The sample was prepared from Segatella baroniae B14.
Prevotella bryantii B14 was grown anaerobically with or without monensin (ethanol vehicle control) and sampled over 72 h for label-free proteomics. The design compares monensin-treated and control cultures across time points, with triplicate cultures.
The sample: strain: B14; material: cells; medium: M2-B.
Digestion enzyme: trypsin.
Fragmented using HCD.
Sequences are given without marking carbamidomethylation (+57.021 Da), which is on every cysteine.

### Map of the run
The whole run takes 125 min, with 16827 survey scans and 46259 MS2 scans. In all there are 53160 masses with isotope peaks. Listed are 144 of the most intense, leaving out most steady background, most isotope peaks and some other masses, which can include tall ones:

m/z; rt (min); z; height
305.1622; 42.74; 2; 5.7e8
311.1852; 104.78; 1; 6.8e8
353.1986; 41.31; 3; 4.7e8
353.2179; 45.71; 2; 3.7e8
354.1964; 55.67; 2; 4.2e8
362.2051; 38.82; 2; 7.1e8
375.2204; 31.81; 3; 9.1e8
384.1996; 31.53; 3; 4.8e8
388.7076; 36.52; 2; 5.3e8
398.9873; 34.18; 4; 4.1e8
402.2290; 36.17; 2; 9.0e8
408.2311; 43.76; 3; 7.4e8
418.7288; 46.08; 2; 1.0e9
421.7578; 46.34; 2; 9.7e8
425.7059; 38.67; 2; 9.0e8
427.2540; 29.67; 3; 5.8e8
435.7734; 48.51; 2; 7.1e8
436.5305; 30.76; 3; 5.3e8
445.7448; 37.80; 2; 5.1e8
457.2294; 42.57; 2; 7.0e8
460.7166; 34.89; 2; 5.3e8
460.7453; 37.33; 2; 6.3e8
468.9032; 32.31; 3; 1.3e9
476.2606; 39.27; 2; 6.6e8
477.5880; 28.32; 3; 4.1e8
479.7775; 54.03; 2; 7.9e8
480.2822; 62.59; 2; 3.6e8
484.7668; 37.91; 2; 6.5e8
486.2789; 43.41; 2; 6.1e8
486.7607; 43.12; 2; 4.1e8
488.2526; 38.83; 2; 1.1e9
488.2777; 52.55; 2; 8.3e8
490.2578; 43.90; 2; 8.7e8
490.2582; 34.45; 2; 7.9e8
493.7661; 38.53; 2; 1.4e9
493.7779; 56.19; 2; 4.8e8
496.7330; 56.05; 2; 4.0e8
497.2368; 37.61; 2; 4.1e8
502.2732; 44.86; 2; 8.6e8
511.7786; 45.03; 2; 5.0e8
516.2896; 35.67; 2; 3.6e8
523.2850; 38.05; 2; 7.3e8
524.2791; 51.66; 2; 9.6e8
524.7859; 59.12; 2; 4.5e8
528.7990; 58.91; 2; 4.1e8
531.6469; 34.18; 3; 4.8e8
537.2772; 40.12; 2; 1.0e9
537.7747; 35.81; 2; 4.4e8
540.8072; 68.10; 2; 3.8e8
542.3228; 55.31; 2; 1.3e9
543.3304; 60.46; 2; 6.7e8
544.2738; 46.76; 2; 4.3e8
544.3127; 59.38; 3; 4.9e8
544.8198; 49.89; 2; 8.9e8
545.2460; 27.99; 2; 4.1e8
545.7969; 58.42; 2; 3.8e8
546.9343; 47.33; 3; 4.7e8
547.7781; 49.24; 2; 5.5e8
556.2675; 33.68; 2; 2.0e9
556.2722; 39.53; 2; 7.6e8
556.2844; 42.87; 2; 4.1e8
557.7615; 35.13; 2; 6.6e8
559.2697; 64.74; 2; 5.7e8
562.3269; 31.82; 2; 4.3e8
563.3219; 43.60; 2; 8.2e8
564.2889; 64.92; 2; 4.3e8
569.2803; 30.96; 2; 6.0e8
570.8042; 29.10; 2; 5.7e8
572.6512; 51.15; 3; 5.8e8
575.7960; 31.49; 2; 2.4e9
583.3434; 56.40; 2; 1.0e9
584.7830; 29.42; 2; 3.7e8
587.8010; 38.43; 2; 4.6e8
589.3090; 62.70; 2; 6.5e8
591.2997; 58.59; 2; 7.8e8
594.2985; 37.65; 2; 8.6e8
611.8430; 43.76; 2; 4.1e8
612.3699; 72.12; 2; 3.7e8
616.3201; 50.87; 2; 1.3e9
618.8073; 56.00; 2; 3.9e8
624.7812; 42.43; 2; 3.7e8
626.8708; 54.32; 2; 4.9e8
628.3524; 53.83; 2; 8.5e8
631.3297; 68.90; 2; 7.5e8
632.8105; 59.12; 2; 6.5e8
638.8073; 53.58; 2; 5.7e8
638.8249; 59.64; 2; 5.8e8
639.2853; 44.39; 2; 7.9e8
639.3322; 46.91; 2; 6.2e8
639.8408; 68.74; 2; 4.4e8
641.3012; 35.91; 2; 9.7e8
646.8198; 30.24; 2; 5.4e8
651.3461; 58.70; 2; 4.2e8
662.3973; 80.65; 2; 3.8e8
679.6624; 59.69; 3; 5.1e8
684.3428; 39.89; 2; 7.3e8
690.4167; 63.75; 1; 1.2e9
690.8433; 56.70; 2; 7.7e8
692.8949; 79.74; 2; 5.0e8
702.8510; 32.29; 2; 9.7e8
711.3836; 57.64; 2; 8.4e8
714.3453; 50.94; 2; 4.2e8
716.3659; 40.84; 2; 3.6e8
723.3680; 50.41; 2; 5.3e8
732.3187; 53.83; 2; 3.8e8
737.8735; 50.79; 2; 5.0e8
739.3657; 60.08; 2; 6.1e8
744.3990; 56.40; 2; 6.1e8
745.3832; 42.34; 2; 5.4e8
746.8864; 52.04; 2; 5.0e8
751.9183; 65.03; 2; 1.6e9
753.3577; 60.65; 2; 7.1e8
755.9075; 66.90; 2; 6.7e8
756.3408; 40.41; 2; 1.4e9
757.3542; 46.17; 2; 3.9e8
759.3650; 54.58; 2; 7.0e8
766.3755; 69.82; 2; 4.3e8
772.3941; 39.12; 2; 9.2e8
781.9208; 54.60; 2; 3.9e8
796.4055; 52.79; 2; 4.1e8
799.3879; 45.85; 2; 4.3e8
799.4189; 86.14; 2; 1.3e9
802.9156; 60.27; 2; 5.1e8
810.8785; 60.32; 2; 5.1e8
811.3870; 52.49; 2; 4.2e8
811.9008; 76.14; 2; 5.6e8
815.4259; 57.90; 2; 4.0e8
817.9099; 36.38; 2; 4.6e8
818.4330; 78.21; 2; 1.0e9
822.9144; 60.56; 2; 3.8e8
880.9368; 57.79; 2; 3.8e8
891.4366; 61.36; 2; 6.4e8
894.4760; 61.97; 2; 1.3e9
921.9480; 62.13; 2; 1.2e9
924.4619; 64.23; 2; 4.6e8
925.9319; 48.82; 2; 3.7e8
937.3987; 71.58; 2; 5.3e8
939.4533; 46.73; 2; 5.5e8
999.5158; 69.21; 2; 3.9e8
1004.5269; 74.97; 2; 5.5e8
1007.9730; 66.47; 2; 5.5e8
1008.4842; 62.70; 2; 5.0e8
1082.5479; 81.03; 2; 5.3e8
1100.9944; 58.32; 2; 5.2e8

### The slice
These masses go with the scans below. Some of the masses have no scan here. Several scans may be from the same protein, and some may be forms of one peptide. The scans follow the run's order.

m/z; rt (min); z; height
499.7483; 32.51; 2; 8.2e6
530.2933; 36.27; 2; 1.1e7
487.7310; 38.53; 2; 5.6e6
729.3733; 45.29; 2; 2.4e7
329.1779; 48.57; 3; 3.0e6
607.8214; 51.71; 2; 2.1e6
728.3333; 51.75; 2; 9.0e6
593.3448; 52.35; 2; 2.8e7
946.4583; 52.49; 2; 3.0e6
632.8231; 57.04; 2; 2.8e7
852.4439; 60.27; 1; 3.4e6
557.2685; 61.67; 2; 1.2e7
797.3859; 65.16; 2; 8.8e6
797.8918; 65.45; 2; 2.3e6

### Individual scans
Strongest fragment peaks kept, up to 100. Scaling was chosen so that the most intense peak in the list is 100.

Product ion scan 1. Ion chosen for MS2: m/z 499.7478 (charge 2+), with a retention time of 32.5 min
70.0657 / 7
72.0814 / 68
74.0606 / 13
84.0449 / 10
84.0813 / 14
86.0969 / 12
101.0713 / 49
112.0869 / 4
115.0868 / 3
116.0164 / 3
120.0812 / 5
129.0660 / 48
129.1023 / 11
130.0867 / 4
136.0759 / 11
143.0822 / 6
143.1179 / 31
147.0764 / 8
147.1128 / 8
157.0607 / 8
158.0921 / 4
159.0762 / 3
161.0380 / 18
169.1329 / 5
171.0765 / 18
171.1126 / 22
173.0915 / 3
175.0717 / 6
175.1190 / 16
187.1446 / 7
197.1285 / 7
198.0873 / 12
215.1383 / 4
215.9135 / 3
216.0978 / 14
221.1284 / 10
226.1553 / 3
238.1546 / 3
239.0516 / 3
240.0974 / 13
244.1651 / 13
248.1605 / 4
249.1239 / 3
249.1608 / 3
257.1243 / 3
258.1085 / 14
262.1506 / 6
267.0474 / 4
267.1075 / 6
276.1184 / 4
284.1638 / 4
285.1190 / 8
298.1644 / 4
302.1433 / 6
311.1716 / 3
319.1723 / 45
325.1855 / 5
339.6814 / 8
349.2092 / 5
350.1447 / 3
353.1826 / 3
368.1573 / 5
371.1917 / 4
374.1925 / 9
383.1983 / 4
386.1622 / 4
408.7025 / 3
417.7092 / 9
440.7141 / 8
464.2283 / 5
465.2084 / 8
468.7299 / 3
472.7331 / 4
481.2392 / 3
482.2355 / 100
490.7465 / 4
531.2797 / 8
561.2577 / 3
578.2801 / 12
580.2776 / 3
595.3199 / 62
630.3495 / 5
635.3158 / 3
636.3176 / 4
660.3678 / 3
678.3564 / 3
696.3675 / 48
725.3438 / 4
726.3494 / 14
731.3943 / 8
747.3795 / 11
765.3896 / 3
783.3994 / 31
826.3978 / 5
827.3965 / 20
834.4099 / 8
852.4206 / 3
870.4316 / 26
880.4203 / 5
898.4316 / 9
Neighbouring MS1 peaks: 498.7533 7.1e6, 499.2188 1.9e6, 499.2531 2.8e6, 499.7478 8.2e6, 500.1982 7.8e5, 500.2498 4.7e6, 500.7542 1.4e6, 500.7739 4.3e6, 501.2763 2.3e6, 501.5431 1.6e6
Best candidate: GASSTLYGSR [confident, 99%]
From: Putative TonB-dependent outer membrane receptor protein (PBR_1092, D8E003, Segatella baroniae)
Marked peaks:
y1	175.1190
y2	262.1506
y3	319.1723
y4	482.2355
y5	595.3199
y5^2	298.1644
y6	696.3675
y7	783.3994
y8	870.4316
b2	129.0660
b3	216.0978
y1-NH3	158.0921
y3-NH3	302.1433
y4-H2O	464.2283
y4-NH3	465.2084
y6-H2O	678.3564
y6-H2O^2	339.6814
y7-H2O	765.3896
y7-H2O^2	383.1983
y8-H2O	852.4206
b3-H2O	198.0873
b4-H2O	285.1190
a2	101.0713
precursor-H2O^2	490.7465
internal SS-CO	147.0764
internal SS-H2O	157.0607
internal AS	159.0762
internal SS	175.0717
internal TL-CO	187.1446
internal TL-H2O	197.1285
internal TL	215.1383
internal SST-H2O	258.1085
internal SST	276.1184
imm T	74.0606
imm L/I	86.0969
imm R-NH3	112.0869
imm Y	136.0759
Looks chimeric with: VATFNDTTK/2 at m/z 498.75, with y1 147.1128, b2 171.1126, y2 248.1605, y3 349.2092, y5 578.2801, y6 725.3438, y7 826.3978

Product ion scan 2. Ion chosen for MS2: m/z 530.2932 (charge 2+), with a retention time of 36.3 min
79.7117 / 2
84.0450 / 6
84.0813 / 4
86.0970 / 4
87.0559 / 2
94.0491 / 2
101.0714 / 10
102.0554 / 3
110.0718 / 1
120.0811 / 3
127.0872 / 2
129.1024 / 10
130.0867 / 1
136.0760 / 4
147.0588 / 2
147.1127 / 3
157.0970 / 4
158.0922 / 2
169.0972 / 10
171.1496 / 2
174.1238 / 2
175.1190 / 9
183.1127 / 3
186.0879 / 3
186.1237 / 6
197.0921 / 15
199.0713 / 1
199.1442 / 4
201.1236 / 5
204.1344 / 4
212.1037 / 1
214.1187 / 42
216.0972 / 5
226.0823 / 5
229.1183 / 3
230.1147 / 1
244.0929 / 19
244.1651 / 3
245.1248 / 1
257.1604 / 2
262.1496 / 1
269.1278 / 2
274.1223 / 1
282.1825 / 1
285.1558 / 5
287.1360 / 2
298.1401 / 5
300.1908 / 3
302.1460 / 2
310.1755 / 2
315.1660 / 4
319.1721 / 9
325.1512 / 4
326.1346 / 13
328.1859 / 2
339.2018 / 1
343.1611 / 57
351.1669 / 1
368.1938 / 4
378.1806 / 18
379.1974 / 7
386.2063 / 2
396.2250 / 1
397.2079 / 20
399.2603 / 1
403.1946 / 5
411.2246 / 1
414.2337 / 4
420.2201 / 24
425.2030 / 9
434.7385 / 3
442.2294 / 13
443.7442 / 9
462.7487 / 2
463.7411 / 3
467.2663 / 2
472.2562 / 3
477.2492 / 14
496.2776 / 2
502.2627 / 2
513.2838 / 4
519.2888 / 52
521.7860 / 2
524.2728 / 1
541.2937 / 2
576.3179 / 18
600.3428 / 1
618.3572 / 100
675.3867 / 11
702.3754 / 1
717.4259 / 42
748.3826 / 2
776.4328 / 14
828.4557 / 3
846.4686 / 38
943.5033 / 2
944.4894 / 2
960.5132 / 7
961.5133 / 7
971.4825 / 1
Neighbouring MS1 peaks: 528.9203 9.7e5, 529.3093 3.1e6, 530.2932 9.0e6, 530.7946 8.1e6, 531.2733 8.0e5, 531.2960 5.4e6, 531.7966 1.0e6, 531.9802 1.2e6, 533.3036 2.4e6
Best candidate: VNEVVVTGSR [confident, 99%]
From: Putative TonB-dependent outer membrane receptor protein (PBR_1092, D8E003, Segatella baroniae)
Marked peaks:
y1	175.1190
y2	262.1496
y3	319.1721
y4	420.2201
y5	519.2888
y6	618.3572
y7	717.4259
y8	846.4686
y9	960.5132
b2	214.1187
b3	343.1611
b4	442.2294
b5	541.2937
y1-NH3	158.0922
y2-NH3	245.1248
y3-NH3	302.1460
y4-NH3	403.1946
y5-NH3	502.2627
y6-H2O	600.3428
y8-H2O	828.4557
b2-NH3	197.0921
b3-H2O	325.1512
b3-NH3	326.1346
b4-NH3	425.2030
b5-NH3	524.2728
a2	186.1237
a3	315.1660
a4	414.2337
internal VV-CO	171.1496
internal VT-H2O	183.1127
internal VV	199.1442
internal VT	201.1236
internal NE-CO	216.0972
internal NE-H2O	226.0823
internal EV	229.1183
internal NE	244.0929
internal VVT-H2O	282.1825
internal VVT	300.1908
internal EVV-H2O	310.1755
internal EVV	328.1859
internal VVVT	399.2603
imm E-H2O	84.0450
imm N	87.0559
imm E	102.0554
y9 13C	961.5133

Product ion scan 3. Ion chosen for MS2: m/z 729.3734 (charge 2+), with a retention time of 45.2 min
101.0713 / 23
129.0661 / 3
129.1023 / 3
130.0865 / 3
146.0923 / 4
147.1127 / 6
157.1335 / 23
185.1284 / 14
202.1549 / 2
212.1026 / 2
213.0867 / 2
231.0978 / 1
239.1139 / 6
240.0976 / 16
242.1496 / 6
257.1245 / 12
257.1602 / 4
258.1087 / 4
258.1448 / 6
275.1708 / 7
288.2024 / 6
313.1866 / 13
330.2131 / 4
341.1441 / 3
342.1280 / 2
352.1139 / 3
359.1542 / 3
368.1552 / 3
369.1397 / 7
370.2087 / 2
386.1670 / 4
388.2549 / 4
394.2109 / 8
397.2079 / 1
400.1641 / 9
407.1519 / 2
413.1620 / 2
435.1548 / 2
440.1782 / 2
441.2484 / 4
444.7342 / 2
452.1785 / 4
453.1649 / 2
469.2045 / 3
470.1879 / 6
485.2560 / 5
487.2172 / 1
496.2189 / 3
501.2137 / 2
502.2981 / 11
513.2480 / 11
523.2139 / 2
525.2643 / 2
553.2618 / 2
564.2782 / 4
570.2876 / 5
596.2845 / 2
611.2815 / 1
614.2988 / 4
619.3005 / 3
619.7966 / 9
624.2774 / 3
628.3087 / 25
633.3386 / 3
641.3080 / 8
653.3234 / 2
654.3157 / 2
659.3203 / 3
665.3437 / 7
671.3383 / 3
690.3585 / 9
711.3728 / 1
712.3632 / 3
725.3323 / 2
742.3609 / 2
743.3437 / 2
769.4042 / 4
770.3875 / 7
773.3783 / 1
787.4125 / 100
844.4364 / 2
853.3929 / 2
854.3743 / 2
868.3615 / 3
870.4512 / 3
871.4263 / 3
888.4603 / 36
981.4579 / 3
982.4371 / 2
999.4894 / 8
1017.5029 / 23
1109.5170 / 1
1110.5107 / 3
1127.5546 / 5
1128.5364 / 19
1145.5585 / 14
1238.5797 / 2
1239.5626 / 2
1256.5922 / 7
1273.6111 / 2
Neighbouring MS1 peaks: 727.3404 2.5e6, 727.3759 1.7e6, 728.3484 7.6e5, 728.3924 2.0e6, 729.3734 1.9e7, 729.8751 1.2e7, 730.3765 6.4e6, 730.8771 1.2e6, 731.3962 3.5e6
Best candidate: ALQQETPGMNIQK [confident, 99%]
From: Putative TonB-dependent outer membrane receptor protein (PBR_1092, D8E003, Segatella baroniae)
Marked peaks:
y1	147.1127
y2	275.1708
y3	388.2549
y4	502.2981
y5	633.3386
y6	690.3585
y7	787.4125
y7^2	394.2109
y8	888.4603
y8^2	444.7342
y9	1017.5029
y10	1145.5585
y11	1273.6111
b2	185.1284
b3	313.1866
b4	441.2484
b5	570.2876
b6	671.3383
y1-H2O	129.1023
y1-NH3	130.0865
y2-H2O	257.1602
y2-NH3	258.1448
y7-NH3	770.3875
y8-H2O	870.4512
y8-NH3	871.4263
y9-H2O	999.4894
y10-H2O	1127.5546
y10-NH3	1128.5364
y10-H2O^2	564.2782
y11-NH3	1256.5922
y11-H2O^2	628.3087
b5-NH3	553.2618
b6-H2O	653.3234
a2	157.1335
internal ET-H2O	213.0867
internal ET	231.0978
internal QE-H2O	240.0976
internal LQ	242.1496
internal QQ	257.1245
internal QE	258.1087
internal QET-H2O	341.1441
internal QET	359.1542
internal QQE-H2O	368.1552
internal LQQ	370.2087
internal QQE	386.1670
internal PGMN	400.1641
internal QQET	487.2172
internal PGMNI	513.2480
internal PGMNIQ	641.3080
imm Q	101.0713

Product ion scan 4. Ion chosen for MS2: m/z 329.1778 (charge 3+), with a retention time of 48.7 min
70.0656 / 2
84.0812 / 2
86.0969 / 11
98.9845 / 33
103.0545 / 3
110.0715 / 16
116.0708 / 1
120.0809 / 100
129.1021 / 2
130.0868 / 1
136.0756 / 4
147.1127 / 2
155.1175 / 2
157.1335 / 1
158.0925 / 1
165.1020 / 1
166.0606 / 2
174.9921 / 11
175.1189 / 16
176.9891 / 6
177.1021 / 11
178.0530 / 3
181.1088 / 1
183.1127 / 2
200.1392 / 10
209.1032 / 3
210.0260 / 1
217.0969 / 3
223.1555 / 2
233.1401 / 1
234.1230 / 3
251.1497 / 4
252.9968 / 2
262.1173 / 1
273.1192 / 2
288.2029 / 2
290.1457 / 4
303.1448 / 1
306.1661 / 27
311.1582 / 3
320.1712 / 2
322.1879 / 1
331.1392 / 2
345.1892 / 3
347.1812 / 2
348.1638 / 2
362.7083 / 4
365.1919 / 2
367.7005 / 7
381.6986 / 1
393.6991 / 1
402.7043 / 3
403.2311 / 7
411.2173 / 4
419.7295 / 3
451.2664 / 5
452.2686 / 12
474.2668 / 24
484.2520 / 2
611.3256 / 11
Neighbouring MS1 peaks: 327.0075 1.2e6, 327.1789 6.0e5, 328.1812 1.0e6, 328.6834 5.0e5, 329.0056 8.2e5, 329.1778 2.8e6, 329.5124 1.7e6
Best candidate: FNLHAIDR [confident, 99%]
From: Putative TonB-dependent outer membrane receptor protein (PBR_1092, D8E003, Segatella baroniae)
Marked peaks:
y1	175.1189
y2	290.1457
y3	403.2311
y4	474.2668
y5	611.3256
y5^2	306.1661
y6^2	362.7083
y7^2	419.7295
b2	262.1173
y1-NH3	158.0925
y2-NH3	273.1192
y7-NH3^2	411.2173
a2	234.1230
internal HA-CO	181.1088
internal HA	209.1032
internal LH-CO	223.1555
internal LH	251.1497
internal LHA	322.1879
internal NLH	365.1919
imm L/I	86.0969
imm H	110.0715
imm F	120.0809

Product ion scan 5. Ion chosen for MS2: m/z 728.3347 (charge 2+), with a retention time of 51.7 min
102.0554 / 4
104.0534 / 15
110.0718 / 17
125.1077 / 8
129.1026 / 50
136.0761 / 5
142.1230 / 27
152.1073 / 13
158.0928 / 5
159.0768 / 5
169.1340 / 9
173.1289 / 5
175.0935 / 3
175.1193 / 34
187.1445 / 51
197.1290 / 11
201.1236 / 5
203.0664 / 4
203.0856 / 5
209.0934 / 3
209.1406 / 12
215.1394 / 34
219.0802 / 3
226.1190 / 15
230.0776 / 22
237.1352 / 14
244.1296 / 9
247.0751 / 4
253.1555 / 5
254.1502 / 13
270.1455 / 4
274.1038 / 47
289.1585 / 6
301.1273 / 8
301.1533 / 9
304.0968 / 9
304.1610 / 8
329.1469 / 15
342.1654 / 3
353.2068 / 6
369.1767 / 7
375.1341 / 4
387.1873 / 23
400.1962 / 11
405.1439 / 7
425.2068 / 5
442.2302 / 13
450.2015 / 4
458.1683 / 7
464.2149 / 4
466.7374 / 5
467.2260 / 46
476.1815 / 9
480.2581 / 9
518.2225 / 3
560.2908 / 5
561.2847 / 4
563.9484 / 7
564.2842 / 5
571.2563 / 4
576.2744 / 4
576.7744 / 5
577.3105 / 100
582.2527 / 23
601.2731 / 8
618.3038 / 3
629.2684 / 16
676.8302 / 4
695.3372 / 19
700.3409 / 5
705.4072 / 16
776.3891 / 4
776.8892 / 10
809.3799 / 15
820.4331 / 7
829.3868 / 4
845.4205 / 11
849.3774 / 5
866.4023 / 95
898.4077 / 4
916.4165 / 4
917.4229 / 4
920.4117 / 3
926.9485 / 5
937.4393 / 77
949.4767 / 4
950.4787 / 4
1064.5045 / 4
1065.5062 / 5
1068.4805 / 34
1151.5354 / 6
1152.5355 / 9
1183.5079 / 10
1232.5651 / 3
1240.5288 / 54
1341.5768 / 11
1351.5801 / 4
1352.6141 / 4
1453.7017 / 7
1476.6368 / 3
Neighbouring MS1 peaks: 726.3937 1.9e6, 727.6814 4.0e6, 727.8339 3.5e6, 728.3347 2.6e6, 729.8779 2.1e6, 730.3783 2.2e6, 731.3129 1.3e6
Best candidate: LTGDMAGNLDYER isolated at M+1 [confident, 99%]
From: Putative TonB-dependent outer membrane receptor protein (PBR_1092, D8E003, Segatella baroniae)
Marked peaks:
y1	175.1193
y2	304.1610
y3	467.2260
y4	582.2527
y5	695.3372
y6	809.3799
y7	866.4023
y8	937.4393
y9	1068.4805
y10	1183.5079
y11	1240.5288
y12	1341.5768
b2	215.1394
b4	387.1873
y1-NH3	158.0928
y3-NH3	450.2015
y7-NH3	849.3774
y8-NH3	920.4117
b2-H2O	197.1290
b3-H2O	254.1502
b4-H2O	369.1767
b6-H2O	571.2563
a2	187.1445
internal TG	159.0768
internal MA	203.0856
internal DM-CO	219.0802
internal DM	247.0751
internal TGD	274.1038
internal GDM	304.0968
internal GDMA	375.1341
internal TGDM	405.1439
imm E	102.0554
imm M	104.0534
imm Y	136.0761

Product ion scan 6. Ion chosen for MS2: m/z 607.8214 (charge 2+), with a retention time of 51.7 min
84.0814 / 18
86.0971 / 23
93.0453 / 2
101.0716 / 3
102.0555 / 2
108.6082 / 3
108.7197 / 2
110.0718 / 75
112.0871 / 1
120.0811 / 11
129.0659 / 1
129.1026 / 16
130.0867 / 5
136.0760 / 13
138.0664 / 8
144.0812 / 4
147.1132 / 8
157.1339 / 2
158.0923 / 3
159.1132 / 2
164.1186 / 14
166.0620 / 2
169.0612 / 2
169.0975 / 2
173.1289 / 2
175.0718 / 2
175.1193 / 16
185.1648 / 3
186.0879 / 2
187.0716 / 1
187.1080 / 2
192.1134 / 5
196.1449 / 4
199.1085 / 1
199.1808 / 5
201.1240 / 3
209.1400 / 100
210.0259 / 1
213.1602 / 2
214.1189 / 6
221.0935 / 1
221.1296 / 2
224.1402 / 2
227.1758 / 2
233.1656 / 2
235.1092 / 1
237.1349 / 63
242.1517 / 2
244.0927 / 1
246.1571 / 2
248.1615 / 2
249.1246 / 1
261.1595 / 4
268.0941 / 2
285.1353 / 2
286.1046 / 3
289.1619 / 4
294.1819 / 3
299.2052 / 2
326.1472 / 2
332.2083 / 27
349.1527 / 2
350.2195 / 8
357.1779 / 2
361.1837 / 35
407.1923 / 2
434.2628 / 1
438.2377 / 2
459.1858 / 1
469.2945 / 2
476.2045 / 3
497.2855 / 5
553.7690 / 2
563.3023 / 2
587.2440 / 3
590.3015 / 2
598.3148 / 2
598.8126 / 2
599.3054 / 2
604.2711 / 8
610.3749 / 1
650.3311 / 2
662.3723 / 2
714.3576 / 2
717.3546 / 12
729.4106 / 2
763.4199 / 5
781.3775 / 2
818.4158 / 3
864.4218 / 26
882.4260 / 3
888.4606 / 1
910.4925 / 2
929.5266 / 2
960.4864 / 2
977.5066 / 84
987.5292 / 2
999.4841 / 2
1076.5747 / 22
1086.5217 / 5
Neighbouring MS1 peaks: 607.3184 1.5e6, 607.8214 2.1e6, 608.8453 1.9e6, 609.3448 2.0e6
Best candidate: HVLFLQDGER isolated at M+1 [confident, 99%]
From: Putative TonB-dependent outer membrane receptor protein (PBR_1092, D8E003, Segatella baroniae)
Marked peaks:
y1	175.1193
y3	361.1837
y5	604.2711
y6	717.3546
y7	864.4218
y8	977.5066
y9	1076.5747
b2	237.1349
b3	350.2195
b4	497.2855
b5	610.3749
y1-NH3	158.0923
y4-NH3	459.1858
y5-NH3	587.2440
y8-NH3	960.4864
b3-H2O	332.2083
a2	209.1400
a4	469.2945
precursor-H2O^2	598.3148
precursor-NH3^2	598.8126
internal GE-H2O	169.0612
internal VL-CO	185.1648
internal GE	187.0716
internal VL	213.1602
internal LF-CO	233.1656
internal LQ	242.1517
internal QD	244.0927
internal LF	261.1595
internal LQD	357.1779
imm L/I	86.0971
imm Q	101.0716
imm E	102.0555
imm H	110.0718
imm R-NH3	112.0871
imm F	120.0811

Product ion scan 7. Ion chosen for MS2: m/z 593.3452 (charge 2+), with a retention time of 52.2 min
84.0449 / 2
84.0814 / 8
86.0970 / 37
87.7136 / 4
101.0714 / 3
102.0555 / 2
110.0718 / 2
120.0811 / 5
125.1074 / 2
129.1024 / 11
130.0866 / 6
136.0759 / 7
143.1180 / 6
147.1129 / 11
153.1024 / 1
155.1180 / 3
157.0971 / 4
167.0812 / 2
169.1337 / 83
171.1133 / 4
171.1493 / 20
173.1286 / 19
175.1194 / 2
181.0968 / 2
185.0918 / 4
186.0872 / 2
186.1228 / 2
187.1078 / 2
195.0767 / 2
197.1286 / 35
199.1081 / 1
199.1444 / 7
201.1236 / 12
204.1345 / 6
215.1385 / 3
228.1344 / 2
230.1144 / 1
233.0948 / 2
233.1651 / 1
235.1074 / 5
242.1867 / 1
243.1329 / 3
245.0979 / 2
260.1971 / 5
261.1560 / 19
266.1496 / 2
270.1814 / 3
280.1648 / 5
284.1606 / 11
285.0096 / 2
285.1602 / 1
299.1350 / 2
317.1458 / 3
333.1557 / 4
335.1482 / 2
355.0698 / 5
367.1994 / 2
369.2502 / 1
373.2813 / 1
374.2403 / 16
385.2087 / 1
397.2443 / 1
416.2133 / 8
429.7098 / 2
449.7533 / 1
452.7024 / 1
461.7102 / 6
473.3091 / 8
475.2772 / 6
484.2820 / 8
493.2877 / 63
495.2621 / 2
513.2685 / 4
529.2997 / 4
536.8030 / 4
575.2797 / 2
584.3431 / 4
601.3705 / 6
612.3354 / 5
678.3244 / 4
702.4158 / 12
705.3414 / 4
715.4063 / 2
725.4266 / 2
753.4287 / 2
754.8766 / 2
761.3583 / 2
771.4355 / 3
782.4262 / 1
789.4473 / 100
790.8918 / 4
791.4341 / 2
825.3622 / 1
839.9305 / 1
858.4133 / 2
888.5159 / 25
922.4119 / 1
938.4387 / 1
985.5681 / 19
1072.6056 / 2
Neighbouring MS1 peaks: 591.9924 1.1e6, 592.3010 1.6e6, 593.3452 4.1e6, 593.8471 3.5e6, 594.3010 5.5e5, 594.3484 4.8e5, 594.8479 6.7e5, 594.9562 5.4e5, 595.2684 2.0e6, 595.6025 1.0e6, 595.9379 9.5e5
Best candidate: LSPVSTQVLGGK [confident, 99%]
From: Putative TonB-dependent outer membrane receptor protein (PBR_1092, D8E003, Segatella baroniae)
Marked peaks:
y1	147.1129
y2	204.1345
y3	261.1560
y4	374.2403
y5	473.3091
y6	601.3705
y7	702.4158
y8	789.4473
y9	888.5159
y10	985.5681
y10^2	493.2877
y11	1072.6056
y11^2	536.8030
b2	201.1236
b4	397.2443
b5	484.2820
y1-H2O	129.1024
y1-NH3	130.0866
y2-H2O	186.1228
y2-NH3	187.1078
y8-H2O	771.4355
b3-H2O	280.1648
a2	173.1286
a3	270.1814
a4	369.2502
precursor-H2O^2	584.3431
internal LG-CO	143.1180
internal SP-CO	157.0971
internal SP-H2O	167.0812
internal PV-CO	169.1337
internal LG	171.1133
internal SP	185.0918
internal PV	197.1286
internal QV	228.1344
internal TQ	230.1144
internal SPV-H2O	266.1496
internal SPV	284.1606
internal STQ-H2O	299.1350
internal STQ	317.1458
internal PVST	385.2087
internal VSTQ	416.2133
internal PVSTQ	513.2685
internal PVSTQV	612.3354
imm Q-NH3	84.0449
imm K-NH3	84.0814
imm L/I	86.0970
imm Q	101.0714

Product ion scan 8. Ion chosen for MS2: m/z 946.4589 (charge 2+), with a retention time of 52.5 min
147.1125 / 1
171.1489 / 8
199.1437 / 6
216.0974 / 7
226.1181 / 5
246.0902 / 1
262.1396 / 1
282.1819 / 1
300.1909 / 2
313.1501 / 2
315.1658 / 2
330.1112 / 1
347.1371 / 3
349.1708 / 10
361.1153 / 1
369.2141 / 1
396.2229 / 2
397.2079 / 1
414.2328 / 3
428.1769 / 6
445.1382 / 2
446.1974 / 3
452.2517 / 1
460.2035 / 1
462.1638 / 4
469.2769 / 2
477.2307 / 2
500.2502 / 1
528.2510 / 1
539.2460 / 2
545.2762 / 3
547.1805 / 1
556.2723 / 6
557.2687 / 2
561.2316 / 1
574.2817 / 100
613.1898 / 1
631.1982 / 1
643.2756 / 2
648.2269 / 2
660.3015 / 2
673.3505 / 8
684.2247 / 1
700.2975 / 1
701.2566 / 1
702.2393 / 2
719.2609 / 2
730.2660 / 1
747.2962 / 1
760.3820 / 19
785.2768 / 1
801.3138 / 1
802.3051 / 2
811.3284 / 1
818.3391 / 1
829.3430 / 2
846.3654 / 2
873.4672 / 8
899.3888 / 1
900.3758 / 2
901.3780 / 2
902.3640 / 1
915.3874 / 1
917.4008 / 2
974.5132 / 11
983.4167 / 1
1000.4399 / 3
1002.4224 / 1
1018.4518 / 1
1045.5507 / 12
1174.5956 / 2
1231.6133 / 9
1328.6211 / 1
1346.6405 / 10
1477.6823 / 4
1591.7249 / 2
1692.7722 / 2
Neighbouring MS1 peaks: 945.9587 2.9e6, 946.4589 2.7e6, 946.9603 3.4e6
Best candidate: VVTNMDGEATISVPQSDK isolated at M+1 [confident, 99%]
From: Putative TonB-dependent outer membrane receptor protein (PBR_1092, D8E003, Segatella baroniae)
Marked peaks:
y1	147.1125
y2	262.1396
y3	349.1708
y4	477.2307
y5	574.2817
y6	673.3505
y7	760.3820
y8	873.4672
y9	974.5132
y10	1045.5507
y11	1174.5956
y12	1231.6133
y13	1346.6405
y14	1477.6823
y15	1591.7249
y16	1692.7722
b2	199.1437
b3	300.1909
b4	414.2328
b5	545.2762
b6	660.3015
b8	846.3654
b9	917.4008
b10	1018.4518
y4-NH3	460.2035
y5-H2O	556.2723
y13-H2O	1328.6211
b3-H2O	282.1819
b4-H2O	396.2229
b4-NH3	397.2079
b5-NH3	528.2510
b6-NH3	643.2756
b7-NH3	700.2975
b8-NH3	829.3430
b9-H2O	899.3888
b9-NH3	900.3758
b10-H2O	1000.4399
a2	171.1489
internal TN	216.0974
internal PQ	226.1181
internal NM	246.0902
internal PQS	313.1501
internal VTN	315.1658
internal TNM	347.1371
internal NMD	361.1153
internal PQSD	428.1769
internal TNMD	462.1638
b9-NH3 13C	901.3780

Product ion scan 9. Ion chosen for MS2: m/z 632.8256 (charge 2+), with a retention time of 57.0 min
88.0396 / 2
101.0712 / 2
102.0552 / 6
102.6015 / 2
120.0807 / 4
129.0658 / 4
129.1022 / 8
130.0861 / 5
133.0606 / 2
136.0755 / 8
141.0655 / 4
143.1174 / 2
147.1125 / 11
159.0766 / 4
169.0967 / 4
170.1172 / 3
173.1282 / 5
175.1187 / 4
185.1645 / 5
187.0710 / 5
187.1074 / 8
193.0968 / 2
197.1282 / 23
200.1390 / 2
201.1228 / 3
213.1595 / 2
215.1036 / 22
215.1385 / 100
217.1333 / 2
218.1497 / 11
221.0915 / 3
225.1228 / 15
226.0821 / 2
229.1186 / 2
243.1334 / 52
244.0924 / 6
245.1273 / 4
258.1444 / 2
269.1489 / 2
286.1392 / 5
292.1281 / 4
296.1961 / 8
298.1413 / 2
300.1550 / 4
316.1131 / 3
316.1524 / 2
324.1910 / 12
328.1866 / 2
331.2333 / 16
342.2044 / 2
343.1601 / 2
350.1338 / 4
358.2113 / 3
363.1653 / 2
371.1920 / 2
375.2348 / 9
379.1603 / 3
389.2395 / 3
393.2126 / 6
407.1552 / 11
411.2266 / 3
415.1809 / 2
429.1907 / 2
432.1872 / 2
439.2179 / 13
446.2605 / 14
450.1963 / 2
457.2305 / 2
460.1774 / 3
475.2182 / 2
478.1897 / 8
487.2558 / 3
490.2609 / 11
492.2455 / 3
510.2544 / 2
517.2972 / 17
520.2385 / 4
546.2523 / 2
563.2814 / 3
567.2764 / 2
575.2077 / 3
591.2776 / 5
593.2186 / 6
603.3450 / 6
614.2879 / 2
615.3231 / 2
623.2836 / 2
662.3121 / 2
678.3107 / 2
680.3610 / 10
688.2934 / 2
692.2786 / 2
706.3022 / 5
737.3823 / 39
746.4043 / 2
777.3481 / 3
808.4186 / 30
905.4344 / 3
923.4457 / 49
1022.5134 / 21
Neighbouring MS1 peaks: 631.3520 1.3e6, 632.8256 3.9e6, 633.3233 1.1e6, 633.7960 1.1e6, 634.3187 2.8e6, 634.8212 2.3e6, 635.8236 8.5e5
Best candidate: ELVDAGYADLAK [confident, 99%]
From: Putative TonB-dependent outer membrane receptor protein (PBR_1092, D8E003, Segatella baroniae)
Marked peaks:
y1	147.1125
y2	218.1497
y3	331.2333
y4	446.2605
y5	517.2972
y6	680.3610
y7	737.3823
y8	808.4186
y9	923.4457
y10	1022.5134
b2	243.1334
b3	342.2044
b4	457.2305
y1-H2O	129.1022
y1-NH3	130.0861
y2-H2O	200.1390
y2-NH3	201.1228
y9-H2O	905.4344
b2-H2O	225.1228
b3-H2O	324.1910
b4-H2O	439.2179
b5-H2O	510.2544
b6-H2O	567.2764
a1	102.0552
a2	215.1385
internal AG-CO	101.0712
internal AG	129.0658
internal DA-CO	159.0766
internal LV-CO	185.1645
internal DA	187.0710
internal VD-CO	187.1074
internal GY-CO	193.0968
internal LV	213.1595
internal VD	215.1036
internal GY	221.0915
internal DL	229.1186
internal DAG	244.0924
internal VDA	286.1392
internal AGY	292.1281
internal ADL	300.1550
internal LVD	328.1866
internal VDAG	343.1601
internal YAD	350.1338
internal AGYA	363.1653
internal ADLA	371.1920
internal DAGY	407.1552
imm D	88.0396
imm Y	136.0755

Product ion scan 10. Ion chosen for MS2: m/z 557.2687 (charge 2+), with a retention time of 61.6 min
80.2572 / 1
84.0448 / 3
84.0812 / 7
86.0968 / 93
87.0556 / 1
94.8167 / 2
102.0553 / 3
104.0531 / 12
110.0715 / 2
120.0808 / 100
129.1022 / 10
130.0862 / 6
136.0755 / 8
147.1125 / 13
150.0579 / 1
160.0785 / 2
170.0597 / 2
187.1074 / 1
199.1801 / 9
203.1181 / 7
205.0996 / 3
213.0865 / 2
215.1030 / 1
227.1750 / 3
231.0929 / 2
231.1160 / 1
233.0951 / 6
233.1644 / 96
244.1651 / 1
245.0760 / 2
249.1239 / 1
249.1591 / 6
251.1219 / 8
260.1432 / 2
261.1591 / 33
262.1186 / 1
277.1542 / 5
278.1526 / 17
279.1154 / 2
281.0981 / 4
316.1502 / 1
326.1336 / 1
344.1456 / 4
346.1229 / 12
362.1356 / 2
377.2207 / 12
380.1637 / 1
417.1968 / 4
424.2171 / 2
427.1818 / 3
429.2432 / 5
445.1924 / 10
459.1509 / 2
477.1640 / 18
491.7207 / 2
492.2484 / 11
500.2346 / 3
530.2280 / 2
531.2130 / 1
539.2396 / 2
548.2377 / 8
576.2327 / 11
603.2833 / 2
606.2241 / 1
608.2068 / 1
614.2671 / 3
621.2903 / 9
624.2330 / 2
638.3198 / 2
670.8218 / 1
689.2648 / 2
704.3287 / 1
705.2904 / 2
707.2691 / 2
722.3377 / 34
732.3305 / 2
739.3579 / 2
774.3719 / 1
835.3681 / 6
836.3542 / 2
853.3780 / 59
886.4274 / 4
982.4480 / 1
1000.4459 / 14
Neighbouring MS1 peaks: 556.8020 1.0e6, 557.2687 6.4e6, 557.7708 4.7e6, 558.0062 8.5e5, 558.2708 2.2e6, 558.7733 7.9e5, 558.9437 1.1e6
Best candidate: LFMTEDVMK [confident, 99%]
From: Putative TonB-dependent outer membrane receptor protein (PBR_1092, D8E003, Segatella baroniae)
Marked peaks:
y1	147.1125
y2	278.1526
y3	377.2207
y4	492.2484
y5	621.2903
y6	722.3377
y7	853.3780
y8	1000.4459
b2	261.1591
y1-H2O	129.1022
y1-NH3	130.0862
y2-H2O	260.1432
y5-H2O	603.2833
y6-H2O	704.3287
y7-H2O	835.3681
y7-NH3	836.3542
y8-H2O^2	491.7207
a2	233.1644
internal DV-CO	187.1074
internal MT-CO	205.0996
internal DV	215.1030
internal VM	231.1160
internal MT	233.0951
internal ED	245.0760
internal FM-CO	251.1219
internal FM	279.1154
internal EDV-H2O	326.1336
internal EDV	344.1456
internal TED	346.1229
internal MTE	362.1356
internal FMT	380.1637
internal TEDV	445.1924
internal MTED	477.1640
imm E-H2O	84.0448
imm K-NH3	84.0812
imm L/I	86.0968
imm E	102.0553
imm M	104.0531
imm F	120.0808

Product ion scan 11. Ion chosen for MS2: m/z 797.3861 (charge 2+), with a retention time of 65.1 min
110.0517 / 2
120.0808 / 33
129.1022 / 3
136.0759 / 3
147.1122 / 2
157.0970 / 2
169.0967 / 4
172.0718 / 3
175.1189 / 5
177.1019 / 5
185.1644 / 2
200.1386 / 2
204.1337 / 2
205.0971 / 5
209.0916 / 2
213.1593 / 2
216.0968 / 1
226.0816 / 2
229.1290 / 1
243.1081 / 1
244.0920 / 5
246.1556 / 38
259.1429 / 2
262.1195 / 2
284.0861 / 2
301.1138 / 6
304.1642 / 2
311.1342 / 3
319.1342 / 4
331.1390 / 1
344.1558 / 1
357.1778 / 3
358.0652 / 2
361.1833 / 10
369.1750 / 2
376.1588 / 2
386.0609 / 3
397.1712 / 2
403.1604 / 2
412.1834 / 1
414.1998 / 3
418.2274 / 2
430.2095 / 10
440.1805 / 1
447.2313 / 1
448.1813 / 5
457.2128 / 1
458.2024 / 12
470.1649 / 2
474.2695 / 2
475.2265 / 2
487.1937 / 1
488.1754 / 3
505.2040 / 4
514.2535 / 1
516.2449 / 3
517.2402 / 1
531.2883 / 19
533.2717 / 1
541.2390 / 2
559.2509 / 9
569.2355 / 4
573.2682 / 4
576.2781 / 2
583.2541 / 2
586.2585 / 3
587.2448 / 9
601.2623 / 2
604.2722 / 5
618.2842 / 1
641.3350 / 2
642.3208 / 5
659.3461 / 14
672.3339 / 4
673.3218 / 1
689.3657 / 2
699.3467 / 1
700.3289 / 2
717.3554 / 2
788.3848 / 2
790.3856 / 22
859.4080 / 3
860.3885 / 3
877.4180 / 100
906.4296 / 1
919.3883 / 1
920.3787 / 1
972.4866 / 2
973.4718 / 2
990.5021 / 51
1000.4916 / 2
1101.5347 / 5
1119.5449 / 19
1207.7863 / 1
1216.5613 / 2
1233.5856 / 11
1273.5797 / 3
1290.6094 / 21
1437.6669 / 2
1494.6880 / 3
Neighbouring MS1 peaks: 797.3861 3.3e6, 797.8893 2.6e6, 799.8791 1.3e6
Best candidate: VGFGNEISMQGLDAR [confident, 99%]
From: Putative TonB-dependent outer membrane receptor protein (PBR_1092, D8E003, Segatella baroniae)
Marked peaks:
y1	175.1189
y2	246.1556
y4	474.2695
y5	531.2883
y6	659.3461
y7	790.3856
y8	877.4180
y9	990.5021
y10	1119.5449
y12	1290.6094
y13	1437.6669
y14	1494.6880
b2	157.0970
b3	304.1642
b4	361.1833
b5	475.2265
b6	604.2722
b7	717.3554
b12	1233.5856
y2-NH3	229.1290
y3-NH3	344.1558
y6-H2O	641.3350
y6-NH3	642.3208
y8-H2O	859.4080
y8-NH3	860.3885
y8-H2O^2	430.2095
y9-H2O	972.4866
y9-NH3	973.4718
y10-H2O	1101.5347
y12-NH3	1273.5797
b5-NH3	458.2024
b6-H2O	586.2585
b6-NH3	587.2448
b7-H2O	699.3467
b7-NH3	700.3289
b12-NH3	1216.5613
a2	129.1022
a5	447.2313
a6	576.2781
precursor-H2O^2	788.3848
internal GN	172.0718
internal GF-CO	177.1019
internal GF	205.0971
internal NE-CO	216.0968
internal NE-H2O	226.0816
internal NE	244.0920
internal GFG	262.1195
internal GNE	301.1138
internal NEI	357.1778
internal GFGN	376.1588
internal GNEI	414.1998
internal FGNE	448.1813
imm F	120.0808

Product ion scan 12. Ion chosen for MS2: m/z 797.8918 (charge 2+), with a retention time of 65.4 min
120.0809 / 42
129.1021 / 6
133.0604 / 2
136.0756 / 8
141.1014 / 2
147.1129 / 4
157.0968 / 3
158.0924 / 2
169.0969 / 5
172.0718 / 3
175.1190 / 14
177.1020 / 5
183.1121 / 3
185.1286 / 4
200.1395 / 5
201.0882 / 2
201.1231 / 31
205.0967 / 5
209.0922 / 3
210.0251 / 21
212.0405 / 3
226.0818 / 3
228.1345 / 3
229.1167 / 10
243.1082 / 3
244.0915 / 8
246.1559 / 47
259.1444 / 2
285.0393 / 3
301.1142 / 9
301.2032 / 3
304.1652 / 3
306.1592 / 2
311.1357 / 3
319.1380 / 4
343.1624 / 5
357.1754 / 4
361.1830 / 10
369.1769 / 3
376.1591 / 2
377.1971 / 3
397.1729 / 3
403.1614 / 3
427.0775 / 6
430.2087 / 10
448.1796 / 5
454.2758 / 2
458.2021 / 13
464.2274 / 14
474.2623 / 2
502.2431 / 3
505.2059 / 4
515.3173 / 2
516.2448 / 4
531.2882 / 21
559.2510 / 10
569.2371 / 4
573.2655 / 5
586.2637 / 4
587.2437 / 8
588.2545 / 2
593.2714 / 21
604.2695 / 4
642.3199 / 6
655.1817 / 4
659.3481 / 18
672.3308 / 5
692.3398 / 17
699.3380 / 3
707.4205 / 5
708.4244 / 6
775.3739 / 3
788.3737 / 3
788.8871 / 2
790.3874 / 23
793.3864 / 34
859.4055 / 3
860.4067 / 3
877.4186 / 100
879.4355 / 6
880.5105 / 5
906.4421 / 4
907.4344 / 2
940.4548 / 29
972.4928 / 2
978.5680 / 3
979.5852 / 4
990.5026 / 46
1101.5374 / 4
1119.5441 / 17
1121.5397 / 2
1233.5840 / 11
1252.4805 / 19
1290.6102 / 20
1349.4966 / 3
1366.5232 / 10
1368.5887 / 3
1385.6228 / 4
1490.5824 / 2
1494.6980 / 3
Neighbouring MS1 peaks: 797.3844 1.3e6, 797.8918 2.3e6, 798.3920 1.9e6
Best candidate: VGFGNEISMQGLDAR isolated at M+1 [confident, 99%]
From: Putative TonB-dependent outer membrane receptor protein (PBR_1092, D8E003, Segatella baroniae)
Marked peaks:
y1	175.1190
y2	246.1559
y4	474.2623
y5	531.2882
y6	659.3481
y7	790.3874
y8	877.4186
y9	990.5026
y10	1119.5441
y12	1290.6102
y14	1494.6980
b2	157.0968
b3	304.1652
b4	361.1830
b6	604.2695
b12	1233.5840
y1-NH3	158.0924
y6-NH3	642.3199
y8-H2O	859.4055
y8-H2O^2	430.2087
y9-H2O	972.4928
y10-H2O	1101.5374
b5-NH3	458.2021
b6-H2O	586.2637
b6-NH3	587.2437
a2	129.1021
internal GN	172.0718
internal GF-CO	177.1020
internal IS-H2O	183.1121
internal IS	201.1231
internal GF	205.0967
internal NE-H2O	226.0818
internal LD	229.1167
internal NE	244.0915
internal GNE	301.1142
internal FGN	319.1380
internal NEI	357.1754
internal GFGN	376.1591
internal FGNE	448.1796
imm F	120.0809
y8-H2O 13C	860.4067

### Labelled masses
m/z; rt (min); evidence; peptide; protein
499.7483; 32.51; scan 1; GASSTLYGSR; Putative TonB-dependent outer membrane receptor protein (D8E003)
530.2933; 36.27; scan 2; VNEVVVTGSR; Putative TonB-dependent outer membrane receptor protein (D8E003)
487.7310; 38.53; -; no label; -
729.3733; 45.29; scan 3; ALQQETPGMNIQK; Putative TonB-dependent outer membrane receptor protein (D8E003)
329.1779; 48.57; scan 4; FNLHAIDR; Putative TonB-dependent outer membrane receptor protein (D8E003)
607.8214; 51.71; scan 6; HVLFLQDGER isolated at M+1; Putative TonB-dependent outer membrane receptor protein (D8E003)
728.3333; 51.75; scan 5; LTGDMAGNLDYER isolated at M+1; Putative TonB-dependent outer membrane receptor protein (D8E003)
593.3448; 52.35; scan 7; LSPVSTQVLGGK; Putative TonB-dependent outer membrane receptor protein (D8E003)
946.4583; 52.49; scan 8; VVTNMDGEATISVPQSDK isolated at M+1; Putative TonB-dependent outer membrane receptor protein (D8E003)
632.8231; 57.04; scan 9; ELVDAGYADLAK; Putative TonB-dependent outer membrane receptor protein (D8E003)
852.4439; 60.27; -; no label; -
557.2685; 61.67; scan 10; LFMTEDVMK; Putative TonB-dependent outer membrane receptor protein (D8E003)
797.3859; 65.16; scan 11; VGFGNEISMQGLDAR; Putative TonB-dependent outer membrane receptor protein (D8E003)
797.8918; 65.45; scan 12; VGFGNEISMQGLDAR isolated at M+1; Putative TonB-dependent outer membrane receptor protein (D8E003)

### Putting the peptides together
- Scans 1, 2, 3, 4, 5, 6, 7, 8, 9, 10, 11 and 12: 11 peptides of Putative TonB-dependent outer membrane receptor protein (PBR_1092, D8E003, Segatella baroniae). These scans cover residues 58-75, 100-118, 125-207 and 213-222 of its 784 residues.